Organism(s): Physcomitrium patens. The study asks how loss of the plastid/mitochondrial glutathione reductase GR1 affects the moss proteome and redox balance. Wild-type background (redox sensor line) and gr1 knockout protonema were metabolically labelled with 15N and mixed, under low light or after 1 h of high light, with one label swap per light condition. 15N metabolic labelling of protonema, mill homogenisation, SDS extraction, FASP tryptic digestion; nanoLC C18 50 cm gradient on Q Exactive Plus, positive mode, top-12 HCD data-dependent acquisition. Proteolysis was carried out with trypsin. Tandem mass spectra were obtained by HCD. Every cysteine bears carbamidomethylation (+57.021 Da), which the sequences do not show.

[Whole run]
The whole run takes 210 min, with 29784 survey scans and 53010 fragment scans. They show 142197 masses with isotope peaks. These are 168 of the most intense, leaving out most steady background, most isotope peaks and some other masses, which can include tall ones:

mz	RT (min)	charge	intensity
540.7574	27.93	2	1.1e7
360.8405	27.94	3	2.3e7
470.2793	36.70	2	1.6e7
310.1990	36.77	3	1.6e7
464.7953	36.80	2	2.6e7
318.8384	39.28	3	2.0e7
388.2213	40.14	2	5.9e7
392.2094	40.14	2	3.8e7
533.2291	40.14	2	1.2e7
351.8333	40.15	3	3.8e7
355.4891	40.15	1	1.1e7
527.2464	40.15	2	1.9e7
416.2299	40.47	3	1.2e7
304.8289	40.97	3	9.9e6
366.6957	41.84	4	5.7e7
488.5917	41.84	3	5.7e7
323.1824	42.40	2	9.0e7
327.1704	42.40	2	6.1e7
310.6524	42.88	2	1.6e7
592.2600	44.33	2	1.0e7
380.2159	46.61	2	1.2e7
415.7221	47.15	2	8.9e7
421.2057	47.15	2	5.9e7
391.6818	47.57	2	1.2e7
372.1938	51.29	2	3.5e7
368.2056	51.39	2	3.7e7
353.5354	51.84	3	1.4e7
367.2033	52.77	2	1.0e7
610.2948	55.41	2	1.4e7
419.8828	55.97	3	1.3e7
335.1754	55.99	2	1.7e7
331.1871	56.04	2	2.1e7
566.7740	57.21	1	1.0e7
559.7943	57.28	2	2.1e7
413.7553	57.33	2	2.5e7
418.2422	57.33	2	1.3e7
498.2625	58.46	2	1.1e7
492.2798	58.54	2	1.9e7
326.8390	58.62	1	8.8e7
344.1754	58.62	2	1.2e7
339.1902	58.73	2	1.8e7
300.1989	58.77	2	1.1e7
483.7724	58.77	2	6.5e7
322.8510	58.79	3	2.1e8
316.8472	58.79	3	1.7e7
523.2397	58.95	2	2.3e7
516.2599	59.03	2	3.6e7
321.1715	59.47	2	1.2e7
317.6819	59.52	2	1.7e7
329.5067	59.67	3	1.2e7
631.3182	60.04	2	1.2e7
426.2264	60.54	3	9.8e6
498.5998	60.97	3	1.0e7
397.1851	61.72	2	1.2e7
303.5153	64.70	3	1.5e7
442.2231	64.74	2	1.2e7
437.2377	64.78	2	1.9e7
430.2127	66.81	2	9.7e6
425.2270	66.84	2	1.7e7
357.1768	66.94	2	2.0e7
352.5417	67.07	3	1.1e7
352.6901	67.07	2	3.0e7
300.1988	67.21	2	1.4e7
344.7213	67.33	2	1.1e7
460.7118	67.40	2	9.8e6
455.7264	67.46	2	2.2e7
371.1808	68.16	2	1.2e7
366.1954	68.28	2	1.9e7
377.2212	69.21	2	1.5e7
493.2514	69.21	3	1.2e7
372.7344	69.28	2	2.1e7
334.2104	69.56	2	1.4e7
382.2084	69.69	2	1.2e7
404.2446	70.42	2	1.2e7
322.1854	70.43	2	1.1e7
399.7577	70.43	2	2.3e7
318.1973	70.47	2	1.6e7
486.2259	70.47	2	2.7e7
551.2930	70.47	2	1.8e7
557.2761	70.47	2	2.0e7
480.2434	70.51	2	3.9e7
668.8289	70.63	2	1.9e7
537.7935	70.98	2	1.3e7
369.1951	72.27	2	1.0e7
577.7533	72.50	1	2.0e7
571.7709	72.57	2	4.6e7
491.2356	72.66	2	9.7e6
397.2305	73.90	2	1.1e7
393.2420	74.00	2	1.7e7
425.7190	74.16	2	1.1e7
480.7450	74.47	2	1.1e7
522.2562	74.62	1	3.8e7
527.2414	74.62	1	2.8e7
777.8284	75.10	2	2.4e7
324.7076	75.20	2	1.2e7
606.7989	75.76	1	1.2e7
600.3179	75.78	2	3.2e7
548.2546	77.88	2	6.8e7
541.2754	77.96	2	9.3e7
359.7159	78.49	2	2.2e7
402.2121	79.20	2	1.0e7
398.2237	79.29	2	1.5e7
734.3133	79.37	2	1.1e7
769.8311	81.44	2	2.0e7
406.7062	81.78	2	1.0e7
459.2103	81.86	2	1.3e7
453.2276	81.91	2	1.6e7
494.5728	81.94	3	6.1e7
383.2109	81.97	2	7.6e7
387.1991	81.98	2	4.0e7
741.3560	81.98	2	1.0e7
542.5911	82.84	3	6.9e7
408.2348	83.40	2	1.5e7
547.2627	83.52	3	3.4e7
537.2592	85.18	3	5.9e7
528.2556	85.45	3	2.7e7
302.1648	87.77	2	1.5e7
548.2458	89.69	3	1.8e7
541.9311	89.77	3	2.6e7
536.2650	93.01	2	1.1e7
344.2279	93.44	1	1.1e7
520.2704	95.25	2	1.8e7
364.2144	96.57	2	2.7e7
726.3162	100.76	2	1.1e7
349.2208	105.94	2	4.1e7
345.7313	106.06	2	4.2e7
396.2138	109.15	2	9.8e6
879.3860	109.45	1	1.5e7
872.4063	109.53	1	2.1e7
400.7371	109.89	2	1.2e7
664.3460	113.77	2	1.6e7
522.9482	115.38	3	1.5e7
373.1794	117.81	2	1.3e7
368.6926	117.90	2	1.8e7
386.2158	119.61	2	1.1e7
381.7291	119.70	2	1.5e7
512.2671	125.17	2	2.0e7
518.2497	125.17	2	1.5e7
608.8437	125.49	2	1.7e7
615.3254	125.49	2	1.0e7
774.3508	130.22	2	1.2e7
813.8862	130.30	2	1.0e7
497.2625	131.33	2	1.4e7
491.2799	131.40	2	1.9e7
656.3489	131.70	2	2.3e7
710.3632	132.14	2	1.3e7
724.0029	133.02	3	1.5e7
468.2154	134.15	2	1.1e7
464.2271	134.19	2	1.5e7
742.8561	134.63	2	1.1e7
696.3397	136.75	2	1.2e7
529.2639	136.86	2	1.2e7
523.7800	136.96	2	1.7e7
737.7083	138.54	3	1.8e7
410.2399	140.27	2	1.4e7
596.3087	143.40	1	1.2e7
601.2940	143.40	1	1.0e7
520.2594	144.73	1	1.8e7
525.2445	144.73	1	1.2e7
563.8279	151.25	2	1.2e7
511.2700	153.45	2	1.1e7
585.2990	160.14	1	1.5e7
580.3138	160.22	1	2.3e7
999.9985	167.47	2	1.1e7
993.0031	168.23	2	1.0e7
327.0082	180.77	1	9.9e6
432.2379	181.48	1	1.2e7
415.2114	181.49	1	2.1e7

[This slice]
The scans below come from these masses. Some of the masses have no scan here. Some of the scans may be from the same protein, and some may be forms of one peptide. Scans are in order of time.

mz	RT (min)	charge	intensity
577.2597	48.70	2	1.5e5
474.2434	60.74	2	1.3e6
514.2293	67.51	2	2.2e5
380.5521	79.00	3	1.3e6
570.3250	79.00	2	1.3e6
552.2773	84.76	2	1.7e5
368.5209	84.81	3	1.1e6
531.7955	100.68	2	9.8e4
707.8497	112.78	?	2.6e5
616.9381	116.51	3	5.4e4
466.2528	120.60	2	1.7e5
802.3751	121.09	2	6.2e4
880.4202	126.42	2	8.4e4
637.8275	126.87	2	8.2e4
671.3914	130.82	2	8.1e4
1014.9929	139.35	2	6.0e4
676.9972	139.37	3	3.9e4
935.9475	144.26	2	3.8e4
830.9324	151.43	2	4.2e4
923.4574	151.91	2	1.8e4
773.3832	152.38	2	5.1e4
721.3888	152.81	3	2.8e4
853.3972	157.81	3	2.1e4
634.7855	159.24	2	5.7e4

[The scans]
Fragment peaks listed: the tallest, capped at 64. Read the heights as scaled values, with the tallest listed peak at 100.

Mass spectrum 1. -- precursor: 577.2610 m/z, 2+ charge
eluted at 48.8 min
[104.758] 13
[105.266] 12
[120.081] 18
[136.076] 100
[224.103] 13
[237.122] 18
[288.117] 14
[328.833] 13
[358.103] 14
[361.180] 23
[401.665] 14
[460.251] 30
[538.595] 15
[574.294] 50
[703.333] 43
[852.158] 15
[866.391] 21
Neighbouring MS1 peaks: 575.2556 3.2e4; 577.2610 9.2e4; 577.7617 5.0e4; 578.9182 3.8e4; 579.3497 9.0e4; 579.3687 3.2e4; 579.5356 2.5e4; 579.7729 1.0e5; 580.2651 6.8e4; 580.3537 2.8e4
Assignments: y3 +EGR (361.180) | y4 +V (460.251) | y5 +N (574.294) | y6 +E (703.333) | y7 +Y (866.391) | b3 +EGT (288.117) | Y immonium (136.076)
Leading candidate: EGTYENVEGR [secure]

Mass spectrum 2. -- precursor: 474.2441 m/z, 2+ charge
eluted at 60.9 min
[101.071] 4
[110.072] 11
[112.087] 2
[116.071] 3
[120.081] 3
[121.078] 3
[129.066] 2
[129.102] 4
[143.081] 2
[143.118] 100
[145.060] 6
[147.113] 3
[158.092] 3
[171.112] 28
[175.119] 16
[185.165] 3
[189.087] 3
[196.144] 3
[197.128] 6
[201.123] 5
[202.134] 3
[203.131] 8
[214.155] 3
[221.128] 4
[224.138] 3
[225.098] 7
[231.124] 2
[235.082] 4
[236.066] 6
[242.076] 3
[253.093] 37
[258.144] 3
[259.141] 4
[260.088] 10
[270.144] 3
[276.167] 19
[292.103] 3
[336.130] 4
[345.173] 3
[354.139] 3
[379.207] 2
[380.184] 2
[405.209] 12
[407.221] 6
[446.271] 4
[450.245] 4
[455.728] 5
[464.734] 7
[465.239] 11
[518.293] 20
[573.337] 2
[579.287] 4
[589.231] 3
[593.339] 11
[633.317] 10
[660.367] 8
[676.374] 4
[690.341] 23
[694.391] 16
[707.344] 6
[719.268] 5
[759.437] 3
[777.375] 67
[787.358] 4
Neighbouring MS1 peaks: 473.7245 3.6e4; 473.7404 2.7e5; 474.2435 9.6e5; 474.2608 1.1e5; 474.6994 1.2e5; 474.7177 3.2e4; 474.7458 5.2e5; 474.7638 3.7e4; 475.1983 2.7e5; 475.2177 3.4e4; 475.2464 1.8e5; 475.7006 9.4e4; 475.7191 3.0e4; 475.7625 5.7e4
Assignments: y1 +R (175.119) | y2 +T (276.167) | y3 +E (405.209) | y4 +I (518.293) | y5 +D (633.317) | y6 +G (690.341) | y7 +S (777.375) | b2 +GL (171.112) | b3 +S (258.144) | y1-NH3 (158.092) | y2-NH3 (259.141) | y7-H2O++ (380.184) | a2 (143.118) | precursor-H2O++ (465.239) | internal SG (145.060) | internal LS (201.123) | internal SGD-H2O (242.076) | internal SGD (260.088) | R-NH3 immonium (112.087)
Leading candidate: GLSGDIETR [secure]

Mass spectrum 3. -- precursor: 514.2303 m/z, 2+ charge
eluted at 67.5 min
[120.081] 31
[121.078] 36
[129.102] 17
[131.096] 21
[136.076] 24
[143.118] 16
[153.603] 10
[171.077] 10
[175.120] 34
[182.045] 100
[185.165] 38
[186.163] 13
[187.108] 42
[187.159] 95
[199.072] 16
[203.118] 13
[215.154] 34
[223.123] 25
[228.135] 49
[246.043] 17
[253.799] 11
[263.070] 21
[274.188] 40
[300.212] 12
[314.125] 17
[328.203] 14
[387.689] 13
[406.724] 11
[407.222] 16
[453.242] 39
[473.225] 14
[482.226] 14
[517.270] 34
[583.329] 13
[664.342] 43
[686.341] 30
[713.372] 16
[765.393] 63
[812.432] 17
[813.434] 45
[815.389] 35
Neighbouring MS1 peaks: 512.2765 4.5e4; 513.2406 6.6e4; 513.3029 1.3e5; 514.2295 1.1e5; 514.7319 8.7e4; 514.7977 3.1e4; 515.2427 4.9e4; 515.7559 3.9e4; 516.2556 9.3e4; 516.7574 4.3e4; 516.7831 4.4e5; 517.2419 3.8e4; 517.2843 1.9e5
Assignments: y1 +R (175.120) | y2 +V (274.188) | y4 +NE (517.270) | y5 +F (664.342) | y6 +T (765.393) | b2 +DM(ox) (263.070) | b2-CH4SO (199.072) | F immonium (120.081)
Leading candidate: DM(ox)TFNEVR [probable]

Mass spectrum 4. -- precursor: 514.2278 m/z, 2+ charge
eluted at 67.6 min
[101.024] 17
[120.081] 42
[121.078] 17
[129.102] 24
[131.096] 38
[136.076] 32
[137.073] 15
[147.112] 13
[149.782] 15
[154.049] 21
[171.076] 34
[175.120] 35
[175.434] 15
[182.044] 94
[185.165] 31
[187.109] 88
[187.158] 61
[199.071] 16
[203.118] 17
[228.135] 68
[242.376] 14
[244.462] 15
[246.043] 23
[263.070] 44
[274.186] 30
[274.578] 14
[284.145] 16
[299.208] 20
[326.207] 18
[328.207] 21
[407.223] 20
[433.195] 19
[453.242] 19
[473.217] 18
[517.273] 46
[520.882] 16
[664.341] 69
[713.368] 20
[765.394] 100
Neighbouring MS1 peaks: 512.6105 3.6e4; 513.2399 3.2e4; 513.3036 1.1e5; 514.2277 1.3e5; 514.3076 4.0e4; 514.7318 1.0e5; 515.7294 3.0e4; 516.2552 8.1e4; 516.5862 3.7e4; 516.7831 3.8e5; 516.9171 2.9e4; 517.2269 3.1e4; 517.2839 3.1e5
Same precursor as scan 3 and at about the same time. Recurring here: scan 3's b2, y1, y2, y4, y5 and y6.
Assignments: y1 +R (175.120) | y2 +V (274.186) | y4 +NE (517.273) | y5 +F (664.341) | y6 +T (765.394) | b2 +DM(ox) (263.070) | b2-CH4SO (199.071) | F immonium (120.081)
Leading candidate: DM(ox)TFNEVR [probable]

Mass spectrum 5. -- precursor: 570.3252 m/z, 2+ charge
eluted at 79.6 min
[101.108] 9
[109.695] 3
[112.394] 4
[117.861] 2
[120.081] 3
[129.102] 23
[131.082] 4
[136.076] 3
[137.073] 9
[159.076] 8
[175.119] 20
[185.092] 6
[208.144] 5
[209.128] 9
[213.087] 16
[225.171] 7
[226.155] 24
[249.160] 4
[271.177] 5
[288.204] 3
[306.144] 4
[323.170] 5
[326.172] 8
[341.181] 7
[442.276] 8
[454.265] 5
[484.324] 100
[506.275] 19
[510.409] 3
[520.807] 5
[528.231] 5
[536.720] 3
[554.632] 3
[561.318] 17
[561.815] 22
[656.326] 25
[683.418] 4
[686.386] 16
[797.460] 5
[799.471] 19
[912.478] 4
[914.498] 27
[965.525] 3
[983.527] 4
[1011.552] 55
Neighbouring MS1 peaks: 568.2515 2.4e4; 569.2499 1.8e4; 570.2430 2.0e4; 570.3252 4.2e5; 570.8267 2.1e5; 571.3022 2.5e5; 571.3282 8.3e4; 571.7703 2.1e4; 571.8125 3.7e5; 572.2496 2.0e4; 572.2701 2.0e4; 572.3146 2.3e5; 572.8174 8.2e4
Assignments: y1 +R (175.119) | y2 +L (288.204) | y4 +PV (484.324) | y6 +SD (686.386) | y7 +L (799.471) | y8 +D (914.498) | y9 +P (1011.552) | y9++ (506.275) | b2 +KP (226.155) | b3 +D (341.181) | b4 +L (454.265) | b6 +SD (656.326) | b9 +PVL (965.525) | y2-NH3 (271.177) | b2-H2O (208.144) | b2-NH3 (209.128) | b3-H2O (323.170) | a1 (101.108) | precursor-H2O++ (561.318) | precursor-NH3++ (561.815) | internal PD-CO (185.092) | internal PD (213.087) | internal PDL (326.172) | internal PDLSD (528.231)
Leading candidate: KPDLSDPVLR [secure]

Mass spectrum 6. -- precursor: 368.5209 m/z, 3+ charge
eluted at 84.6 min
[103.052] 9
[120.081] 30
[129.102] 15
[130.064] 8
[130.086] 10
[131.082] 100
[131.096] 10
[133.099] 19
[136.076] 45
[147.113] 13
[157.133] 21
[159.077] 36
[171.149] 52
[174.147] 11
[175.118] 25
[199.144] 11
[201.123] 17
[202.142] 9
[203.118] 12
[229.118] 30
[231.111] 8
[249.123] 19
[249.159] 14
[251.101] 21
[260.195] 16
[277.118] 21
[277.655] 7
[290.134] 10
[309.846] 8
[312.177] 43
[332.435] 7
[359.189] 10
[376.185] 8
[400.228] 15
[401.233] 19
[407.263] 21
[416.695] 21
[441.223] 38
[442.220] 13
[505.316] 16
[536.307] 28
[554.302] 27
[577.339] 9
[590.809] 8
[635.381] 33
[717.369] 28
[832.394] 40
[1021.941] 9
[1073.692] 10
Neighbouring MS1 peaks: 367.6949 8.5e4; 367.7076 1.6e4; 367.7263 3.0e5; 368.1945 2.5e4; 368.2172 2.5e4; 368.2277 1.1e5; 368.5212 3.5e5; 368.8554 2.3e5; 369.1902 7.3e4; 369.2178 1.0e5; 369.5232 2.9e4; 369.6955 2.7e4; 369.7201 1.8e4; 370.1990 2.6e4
Assignments: y1 +R (175.118) | y2 +H (312.177) | y3 +E (441.223) | y4 +I (554.302) | y4++ (277.655) | y5 +Y (717.369) | y5++ (359.189) | y6 +D (832.394) | y6++ (416.695) | b2 +SA (159.077) | a2 (131.082) | internal ID-CO (201.123) | internal ID (229.118) | Y immonium (136.076)
Leading candidate: SAIDYIEHR [secure]

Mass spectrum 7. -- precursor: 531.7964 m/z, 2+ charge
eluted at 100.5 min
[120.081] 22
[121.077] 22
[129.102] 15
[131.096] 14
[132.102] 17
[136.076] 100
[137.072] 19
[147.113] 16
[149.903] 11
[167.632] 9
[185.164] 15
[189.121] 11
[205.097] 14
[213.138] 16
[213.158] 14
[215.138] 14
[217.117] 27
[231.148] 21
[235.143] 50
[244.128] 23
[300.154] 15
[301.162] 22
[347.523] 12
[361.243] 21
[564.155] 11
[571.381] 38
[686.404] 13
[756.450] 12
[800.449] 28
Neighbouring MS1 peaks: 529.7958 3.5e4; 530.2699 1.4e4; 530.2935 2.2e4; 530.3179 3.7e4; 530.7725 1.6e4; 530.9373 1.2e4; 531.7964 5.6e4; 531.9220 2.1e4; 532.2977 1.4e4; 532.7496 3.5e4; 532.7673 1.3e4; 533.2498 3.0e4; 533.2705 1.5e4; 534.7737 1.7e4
Assignments: y1 +K (147.113) | y3 +TL (361.243) | y5 +PI (571.381) | y6 +D (686.404) | y7 +N (800.449) | y1-H2O (129.102) | a2 (235.143) | internal IT (215.138) | Y immonium (136.076)
Leading candidate: VYNDPITLK [secure]

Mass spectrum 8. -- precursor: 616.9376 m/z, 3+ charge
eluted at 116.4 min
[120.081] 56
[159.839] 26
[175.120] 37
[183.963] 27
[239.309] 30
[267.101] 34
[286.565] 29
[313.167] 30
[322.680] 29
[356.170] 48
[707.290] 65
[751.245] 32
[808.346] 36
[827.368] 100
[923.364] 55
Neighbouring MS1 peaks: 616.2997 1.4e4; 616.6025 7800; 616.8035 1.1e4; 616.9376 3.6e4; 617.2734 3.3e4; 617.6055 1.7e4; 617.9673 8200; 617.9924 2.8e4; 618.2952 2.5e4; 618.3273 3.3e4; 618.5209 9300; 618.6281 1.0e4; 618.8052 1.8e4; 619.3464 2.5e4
Assignments: y1 +R (175.120) | y5 (707.290) | y6 +T (808.346) | y7 +D (923.364) | b3 +FAH (356.170) | b8 (827.368) | F immonium (120.081)
Leading candidate: FAHLGGDEVDTGCWER [probable]

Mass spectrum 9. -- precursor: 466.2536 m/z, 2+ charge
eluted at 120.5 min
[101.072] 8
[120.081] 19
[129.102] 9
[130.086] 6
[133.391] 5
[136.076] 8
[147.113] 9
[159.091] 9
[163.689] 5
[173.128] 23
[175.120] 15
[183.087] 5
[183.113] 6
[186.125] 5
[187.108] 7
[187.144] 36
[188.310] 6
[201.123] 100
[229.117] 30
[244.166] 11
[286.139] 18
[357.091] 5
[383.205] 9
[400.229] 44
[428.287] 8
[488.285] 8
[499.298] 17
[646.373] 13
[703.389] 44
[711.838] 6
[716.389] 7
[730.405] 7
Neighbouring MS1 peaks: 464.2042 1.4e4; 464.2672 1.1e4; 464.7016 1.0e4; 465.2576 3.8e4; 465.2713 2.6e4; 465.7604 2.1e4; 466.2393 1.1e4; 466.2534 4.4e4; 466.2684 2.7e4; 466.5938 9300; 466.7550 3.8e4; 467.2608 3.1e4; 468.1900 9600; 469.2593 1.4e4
Assignments: y1 +R (175.120) | y4 +PGA (400.229) | y5 +V (499.298) | y6 +F (646.373) | y7 +G (703.389) | b2 +DL (229.117) | b3 +G (286.139) | y4-NH3 (383.205) | a2 (201.123) | F immonium (120.081)
Leading candidate: DLGFVPGAR [secure]

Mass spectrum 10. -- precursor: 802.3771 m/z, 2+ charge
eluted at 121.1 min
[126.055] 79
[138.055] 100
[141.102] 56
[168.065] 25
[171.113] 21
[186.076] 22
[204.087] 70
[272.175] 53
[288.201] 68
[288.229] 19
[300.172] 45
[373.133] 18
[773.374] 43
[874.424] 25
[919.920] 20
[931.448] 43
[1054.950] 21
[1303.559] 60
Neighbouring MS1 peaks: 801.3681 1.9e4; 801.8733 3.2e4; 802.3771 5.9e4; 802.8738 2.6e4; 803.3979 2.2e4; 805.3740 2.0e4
Assignments: y2 +LR (288.201) | y7 (773.374) | y8 +T (874.424) | y9 +G (931.448) | y13 (1303.559) | b2 +LW (300.172) | a2 (272.175) | internal AEGD (373.133)
Leading candidate: LWAEGDGTSPDADLR picked at isotope +1 [probable]

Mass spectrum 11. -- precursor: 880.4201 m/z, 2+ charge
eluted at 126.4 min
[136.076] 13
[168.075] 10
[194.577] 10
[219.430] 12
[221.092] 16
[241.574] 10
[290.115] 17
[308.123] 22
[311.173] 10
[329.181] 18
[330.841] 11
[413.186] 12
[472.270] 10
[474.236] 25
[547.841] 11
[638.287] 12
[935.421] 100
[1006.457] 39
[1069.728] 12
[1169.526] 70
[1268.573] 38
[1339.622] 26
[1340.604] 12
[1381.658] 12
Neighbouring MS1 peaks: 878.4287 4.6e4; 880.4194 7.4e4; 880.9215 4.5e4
Assignments: y6 (638.287) | y9 +PAE (935.421) | y10 +A (1006.457) | y11 +Y (1169.526) | y13 +AV (1339.622) | b2 +YG (221.092) | b3 +S (308.123) | b3-H2O (290.115) | b5-H2O (474.236) | internal GSIA (329.181) | Y immonium (136.076)
Leading candidate: YGSIAVYAPAEGGYEGR [secure]

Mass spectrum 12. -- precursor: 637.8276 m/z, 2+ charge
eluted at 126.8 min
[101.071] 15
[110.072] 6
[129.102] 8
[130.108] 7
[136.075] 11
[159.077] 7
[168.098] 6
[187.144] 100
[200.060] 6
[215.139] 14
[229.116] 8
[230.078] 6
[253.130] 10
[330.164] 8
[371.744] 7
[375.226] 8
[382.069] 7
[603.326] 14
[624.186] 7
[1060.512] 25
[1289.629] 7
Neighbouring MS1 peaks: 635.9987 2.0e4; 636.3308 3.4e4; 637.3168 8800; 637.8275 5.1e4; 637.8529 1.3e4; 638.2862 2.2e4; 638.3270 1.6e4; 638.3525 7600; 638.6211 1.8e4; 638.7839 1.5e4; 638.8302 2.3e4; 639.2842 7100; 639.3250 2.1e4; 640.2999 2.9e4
Assignments: y3 +IDK (375.226) | y5 +DI (603.326) | y9 (1060.512) | b2 +TI (215.139) | b3 +D (330.164) | y1-H2O (129.102) | a2 (187.144) | internal ID (229.116) | internal DN (230.078)
Leading candidate: TIDNDIDIIDK [probable]

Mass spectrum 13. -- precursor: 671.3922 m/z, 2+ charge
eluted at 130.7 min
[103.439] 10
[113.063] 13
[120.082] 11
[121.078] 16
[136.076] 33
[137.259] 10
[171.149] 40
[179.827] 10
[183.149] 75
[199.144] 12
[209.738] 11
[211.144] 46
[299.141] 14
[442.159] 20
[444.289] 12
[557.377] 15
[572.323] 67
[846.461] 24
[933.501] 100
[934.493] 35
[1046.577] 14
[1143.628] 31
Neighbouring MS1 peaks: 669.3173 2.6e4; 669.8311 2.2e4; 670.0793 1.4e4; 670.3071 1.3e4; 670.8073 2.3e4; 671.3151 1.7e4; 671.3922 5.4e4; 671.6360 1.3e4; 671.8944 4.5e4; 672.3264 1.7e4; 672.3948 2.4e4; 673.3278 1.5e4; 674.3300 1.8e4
Assignments: y4 (444.289) | y5 +L (557.377) | y8 +SSD (846.461) | y9 +S (933.501) | y10 +L (1046.577) | y11 +P (1143.628) | y11++ (572.323) | b2 +VV (199.144) | a2 (171.149) | internal PL-CO (183.149) | internal PL (211.144)
Leading candidate: VVPLSSSDLVVAR [secure]

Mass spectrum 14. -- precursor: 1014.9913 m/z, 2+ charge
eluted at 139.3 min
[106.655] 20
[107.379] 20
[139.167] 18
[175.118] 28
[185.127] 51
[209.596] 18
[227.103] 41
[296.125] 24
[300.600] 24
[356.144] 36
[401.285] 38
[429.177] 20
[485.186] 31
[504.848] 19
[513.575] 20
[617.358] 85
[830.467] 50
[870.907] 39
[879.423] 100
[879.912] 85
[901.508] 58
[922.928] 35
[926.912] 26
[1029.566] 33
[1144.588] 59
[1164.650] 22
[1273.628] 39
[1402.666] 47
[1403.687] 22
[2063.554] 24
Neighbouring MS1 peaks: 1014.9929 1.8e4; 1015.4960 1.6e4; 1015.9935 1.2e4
Assignments: y1 +R (175.118) | y3 +IL (401.285) | y5 +SE (617.358) | y7 +NV (830.467) | y8 +A (901.508) | y9 +Q (1029.566) | y10 +D (1144.588) | y11 +E (1273.628) | y12 +E (1402.666) | y15++ +PEE (879.423) | y16++ +S (922.928) | b2 +AL (185.127) | y15-NH3++ (870.907) | internal PE (227.103) | internal PEE (356.144) | internal PEEE (485.186)
Leading candidate: ALSPEEEEDQANVSEILR [secure]

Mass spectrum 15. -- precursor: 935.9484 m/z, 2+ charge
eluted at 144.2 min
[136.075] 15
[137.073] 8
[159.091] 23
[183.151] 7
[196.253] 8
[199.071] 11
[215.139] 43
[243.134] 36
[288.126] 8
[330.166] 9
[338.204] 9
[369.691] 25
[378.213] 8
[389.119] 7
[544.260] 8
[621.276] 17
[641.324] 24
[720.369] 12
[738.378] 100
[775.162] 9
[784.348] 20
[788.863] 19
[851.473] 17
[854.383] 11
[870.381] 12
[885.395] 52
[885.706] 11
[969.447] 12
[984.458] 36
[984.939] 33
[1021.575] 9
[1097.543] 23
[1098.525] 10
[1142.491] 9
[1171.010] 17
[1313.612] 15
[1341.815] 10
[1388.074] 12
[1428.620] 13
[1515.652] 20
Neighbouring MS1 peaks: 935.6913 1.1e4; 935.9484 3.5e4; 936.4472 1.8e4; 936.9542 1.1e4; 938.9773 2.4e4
Assignments: y5 (621.276) | y6 +Y (784.348) | y7 +T (885.395) | y8 +V (984.458) | y9 +L (1097.543) | y11 +SE (1313.612) | y13 +SD (1515.652) | b2 +EI (243.134) | b3-H2O (338.204) | a2 (215.139) | internal SEL (330.166) | Y immonium (136.075)
Leading candidate: EILSDSELVTYTEESR [secure]

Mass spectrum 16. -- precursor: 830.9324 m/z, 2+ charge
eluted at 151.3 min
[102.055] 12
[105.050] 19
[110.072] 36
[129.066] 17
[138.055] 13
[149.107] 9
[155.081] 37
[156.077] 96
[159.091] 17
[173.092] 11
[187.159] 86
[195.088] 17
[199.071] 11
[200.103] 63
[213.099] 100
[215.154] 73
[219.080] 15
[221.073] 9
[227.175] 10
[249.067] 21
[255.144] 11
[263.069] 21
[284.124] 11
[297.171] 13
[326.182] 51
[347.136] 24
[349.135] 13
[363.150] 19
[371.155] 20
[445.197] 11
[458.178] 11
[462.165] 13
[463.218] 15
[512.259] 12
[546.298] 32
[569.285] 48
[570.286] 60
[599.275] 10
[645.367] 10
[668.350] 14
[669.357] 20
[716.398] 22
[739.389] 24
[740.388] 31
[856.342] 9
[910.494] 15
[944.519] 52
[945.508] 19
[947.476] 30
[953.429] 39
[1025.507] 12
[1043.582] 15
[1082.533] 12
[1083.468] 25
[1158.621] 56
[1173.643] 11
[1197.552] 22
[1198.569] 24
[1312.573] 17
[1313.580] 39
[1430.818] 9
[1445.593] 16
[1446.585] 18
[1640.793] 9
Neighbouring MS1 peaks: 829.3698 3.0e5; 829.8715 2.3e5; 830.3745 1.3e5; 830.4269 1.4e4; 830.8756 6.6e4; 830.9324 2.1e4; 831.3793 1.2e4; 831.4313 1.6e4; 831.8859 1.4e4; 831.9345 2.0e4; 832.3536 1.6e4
Assignments: y5 (546.298) | y6 +V (645.367) | y7 +A (716.398) | y9 +LD (944.519) | y10 +V (1043.582) | y11 +D (1158.621) | b2 +AT (173.092) | b2-H2O (155.081) | b3-H2O (284.124) | b4-H2O (371.155) | b6-H2O (599.275) | E immonium (102.055)
Leading candidate: ATESIDVLDAVGSNIR picked at isotope +1 [probable]

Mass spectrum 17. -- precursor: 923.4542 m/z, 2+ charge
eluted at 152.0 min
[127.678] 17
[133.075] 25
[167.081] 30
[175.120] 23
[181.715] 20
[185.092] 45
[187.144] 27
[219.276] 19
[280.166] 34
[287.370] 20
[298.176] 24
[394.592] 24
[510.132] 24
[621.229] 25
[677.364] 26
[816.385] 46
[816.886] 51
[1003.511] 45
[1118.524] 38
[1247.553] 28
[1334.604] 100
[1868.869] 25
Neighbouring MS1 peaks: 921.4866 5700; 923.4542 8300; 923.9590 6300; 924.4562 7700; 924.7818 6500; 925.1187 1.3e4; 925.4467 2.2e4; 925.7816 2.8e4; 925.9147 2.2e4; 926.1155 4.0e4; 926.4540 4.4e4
Assignments: y1 +R (175.120) | y6 (677.364) | y8 +YY (1003.511) | y9 +D (1118.524) | y10 +E (1247.553) | y11 +S (1334.604) | y14++ +PSI (816.385) | a2 (187.144) | internal PS-H2O (167.081) | internal PS (185.092) | internal PSI-H2O (280.166) | internal PSI (298.176) | y14++ M+1 (816.886)
Leading candidate: LTPSISEDYYGNAIFR [probable]

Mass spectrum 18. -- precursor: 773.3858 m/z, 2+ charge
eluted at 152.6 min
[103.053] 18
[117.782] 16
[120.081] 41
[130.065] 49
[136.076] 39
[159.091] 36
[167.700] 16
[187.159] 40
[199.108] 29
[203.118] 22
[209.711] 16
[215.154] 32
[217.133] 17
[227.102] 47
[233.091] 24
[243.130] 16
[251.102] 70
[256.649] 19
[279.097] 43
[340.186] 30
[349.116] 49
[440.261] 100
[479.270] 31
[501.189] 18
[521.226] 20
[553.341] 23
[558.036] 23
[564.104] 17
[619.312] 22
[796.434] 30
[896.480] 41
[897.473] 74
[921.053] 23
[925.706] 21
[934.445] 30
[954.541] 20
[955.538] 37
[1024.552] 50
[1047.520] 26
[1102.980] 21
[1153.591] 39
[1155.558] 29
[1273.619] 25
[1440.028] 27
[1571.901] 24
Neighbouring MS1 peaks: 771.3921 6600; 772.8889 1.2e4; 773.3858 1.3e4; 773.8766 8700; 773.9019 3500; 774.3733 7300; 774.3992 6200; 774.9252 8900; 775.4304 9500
Assignments: y4 (440.261) | y5 +I (553.341) | y7 +NE (796.434) | y9 +DI (1024.552) | y10 +E (1153.591) | b2 +DY (279.097) | b4 +LE (521.226) | b11 (1273.619) | a2 (251.102) | internal EIP (340.186) | Y immonium (136.076)
Leading candidate: DYLEDINEIPAPR picked at isotope +1 [secure]

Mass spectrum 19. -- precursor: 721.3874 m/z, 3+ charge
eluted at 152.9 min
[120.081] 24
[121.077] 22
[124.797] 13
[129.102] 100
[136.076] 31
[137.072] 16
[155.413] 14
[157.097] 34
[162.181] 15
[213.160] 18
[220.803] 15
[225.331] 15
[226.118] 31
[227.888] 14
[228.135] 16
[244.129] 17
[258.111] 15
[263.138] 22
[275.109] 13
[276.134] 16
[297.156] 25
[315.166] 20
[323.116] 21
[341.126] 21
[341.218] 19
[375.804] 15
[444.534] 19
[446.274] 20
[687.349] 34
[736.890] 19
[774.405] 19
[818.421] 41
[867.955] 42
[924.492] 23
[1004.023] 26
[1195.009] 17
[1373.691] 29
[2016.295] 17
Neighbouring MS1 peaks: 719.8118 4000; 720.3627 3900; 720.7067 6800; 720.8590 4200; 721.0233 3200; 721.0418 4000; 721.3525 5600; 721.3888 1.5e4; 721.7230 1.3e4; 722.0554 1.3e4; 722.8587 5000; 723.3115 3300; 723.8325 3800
Assignments: y4 (446.274) | y7 +DNV (774.405) | y13 (1373.691) | y13++ (687.349) | y14++ +V (736.890) | y15++ +Y (818.421) | y16++ +V (867.955) | y17++ +I (924.492) | b2 +GV (157.097) | b3 +S (244.129) | b4 +A (315.166) | b3-H2O (226.118) | b4-H2O (297.156) | a2 (129.102) | internal IV (213.160) | internal DAA (258.111) | internal VY (263.138) | Y immonium (136.076)
Leading candidate: GVSAIVYVVDAADKDNVAISR [probable]

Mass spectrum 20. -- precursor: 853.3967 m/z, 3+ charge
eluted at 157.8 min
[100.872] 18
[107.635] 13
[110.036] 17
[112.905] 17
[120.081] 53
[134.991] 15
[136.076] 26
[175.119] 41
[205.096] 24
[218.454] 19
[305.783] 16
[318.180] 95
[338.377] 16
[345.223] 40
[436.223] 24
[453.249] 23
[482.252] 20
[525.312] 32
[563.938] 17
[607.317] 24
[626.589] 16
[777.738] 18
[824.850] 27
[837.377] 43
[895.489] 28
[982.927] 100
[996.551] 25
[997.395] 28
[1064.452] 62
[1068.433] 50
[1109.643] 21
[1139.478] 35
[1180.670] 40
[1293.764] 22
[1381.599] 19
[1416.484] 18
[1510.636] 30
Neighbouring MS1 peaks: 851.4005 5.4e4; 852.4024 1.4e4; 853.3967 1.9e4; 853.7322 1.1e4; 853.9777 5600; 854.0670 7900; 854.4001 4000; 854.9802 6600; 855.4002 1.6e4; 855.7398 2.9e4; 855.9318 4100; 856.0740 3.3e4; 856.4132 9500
Assignments: y1 +R (175.119) | y3 +AV (345.223) | y5 +FD (607.317) | y7 +DD (837.377) | y8 +C (997.395) | y9 +A (1068.433) | y10 +A (1139.478) | y12 +EL (1381.599) | y13 +E (1510.636) | y17++ (982.927) | y18++ +Y (1064.452) | b2 +FG (205.096) | b3 +I (318.180) | F immonium (120.081) | Y immonium (136.076)
Leading candidate: FGILYPYGHEELAACDDFDAVR [secure]

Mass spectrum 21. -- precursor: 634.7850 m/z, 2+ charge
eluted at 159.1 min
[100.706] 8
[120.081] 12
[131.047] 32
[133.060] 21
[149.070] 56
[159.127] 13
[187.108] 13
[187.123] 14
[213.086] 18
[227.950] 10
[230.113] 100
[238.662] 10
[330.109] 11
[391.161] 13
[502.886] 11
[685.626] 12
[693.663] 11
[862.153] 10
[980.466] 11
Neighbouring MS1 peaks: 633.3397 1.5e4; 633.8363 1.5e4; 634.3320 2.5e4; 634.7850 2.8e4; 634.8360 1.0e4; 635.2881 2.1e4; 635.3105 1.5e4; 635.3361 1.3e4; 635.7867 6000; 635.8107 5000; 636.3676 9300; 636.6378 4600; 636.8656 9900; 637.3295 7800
Assignments: y1 +N (133.060) | y2 +P (230.113) | b3 +FEN (391.161) | y2-NH3 (213.086) | F immonium (120.081)
Leading candidate: FENICFEVPN [probable]

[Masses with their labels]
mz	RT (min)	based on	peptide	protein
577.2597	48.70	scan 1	EGTYENVEGR	NADH:ubiquinone oxidoreductase 76 kDa subunit (A9RU38)
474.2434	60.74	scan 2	GLSGDIETR	BAHD family acyltransferase, clade V (A0A2K1IM24)
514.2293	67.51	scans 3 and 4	DM(ox)TFNEVR	Uncharacterized protein (A0A2K1JCE5)
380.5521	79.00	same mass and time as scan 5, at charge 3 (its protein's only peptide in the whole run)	KPDLSDPVLR	petD (rests on one peptide)
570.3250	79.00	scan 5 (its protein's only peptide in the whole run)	KPDLSDPVLR	petD (rests on one peptide)
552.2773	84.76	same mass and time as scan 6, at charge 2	SAIDYIEHR	BAHD family acyltransferase, clade V (A0A2K1IM24)
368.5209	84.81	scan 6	SAIDYIEHR	BAHD family acyltransferase, clade V (A0A2K1IM24)
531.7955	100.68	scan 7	VYNDPITLK	ATP-dependent 6-phosphofructokinase (A0A2K1JJR9)
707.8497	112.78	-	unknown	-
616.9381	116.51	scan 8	FAHLGGDEVDTGCWER	Beta-hexosaminidase (A0A2K1JR56)
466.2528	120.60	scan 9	DLGFVPGAR	NADH:ubiquinone oxidoreductase 76 kDa subunit (A9RU38)
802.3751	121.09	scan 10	LWAEGDGTSPDADLR picked at isotope +1	a variant or close relative of NADH:ubiquinone oxidoreductase 76 kDa subunit (A9RU38)
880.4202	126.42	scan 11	YGSIAVYAPAEGGYEGR	NAD(P)H-quinone oxidoreductase subunit N, chloroplastic (A0A2K1KUL0)
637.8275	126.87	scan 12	TIDNDIDIIDK	ATP-dependent 6-phosphofructokinase (A0A2K1JJR9)
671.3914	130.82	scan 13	VVPLSSSDLVVAR	BAHD family acyltransferase, clade V (A0A2K1IM24)
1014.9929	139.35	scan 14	ALSPEEEEDQANVSEILR	Uncharacterized protein (A0A2K1JCE5)
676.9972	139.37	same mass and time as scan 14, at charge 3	ALSPEEEEDQANVSEILR	Uncharacterized protein (A0A2K1JCE5)
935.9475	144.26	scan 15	EILSDSELVTYTEESR	Farnesyl diphosphate synthase (A9SPQ1)
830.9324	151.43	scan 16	ATESIDVLDAVGSNIR picked at isotope +1	NADH:ubiquinone oxidoreductase 76 kDa subunit (A9RU38)
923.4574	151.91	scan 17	LTPSISEDYYGNAIFR	BAHD family acyltransferase, clade V (A0A2K1IM24)
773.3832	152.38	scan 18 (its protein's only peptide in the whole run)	DYLEDINEIPAPR picked at isotope +1	Squalene synthase (A0A2K1KX43) (rests on one peptide)
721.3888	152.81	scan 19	GVSAIVYVVDAADKDNVAISR	Uncharacterized protein (A9RFQ6)
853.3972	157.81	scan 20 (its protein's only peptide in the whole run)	FGILYPYGHEELAACDDFDAVR	V-type proton ATPase subunit (A9U0C7) (rests on one peptide)
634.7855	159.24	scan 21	FENICFEVPN	BAHD family acyltransferase, clade V (A0A2K1IM24)

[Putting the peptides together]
- Scans 1, 9, 10 and 16: 4 peptides of NADH:ubiquinone oxidoreductase 76 kDa subunit (LOC112291282, A9RU38) or of its close relatives.
- Scans 2, 6, 13, 17 and 21: 5 peptides of BAHD family acyltransferase, clade V (LOC112275054, A0A2K1IM24). These scans cover residues 23-35, 268-276, 287-302, 338-346 and 425-434 of its 434 residues.
- Scans 3, 4 and 14: 2 peptides of Uncharacterized protein (LOC112292938, A0A2K1JCE5). These scans cover residues 121-138 and 148-155 of its 304 residues.
- Scans 7 and 12: 2 peptides of ATP-dependent 6-phosphofructokinase (LOC112291863, A0A2K1JJR9). These scans cover residues 286-296 and 431-439 of its 563 residues.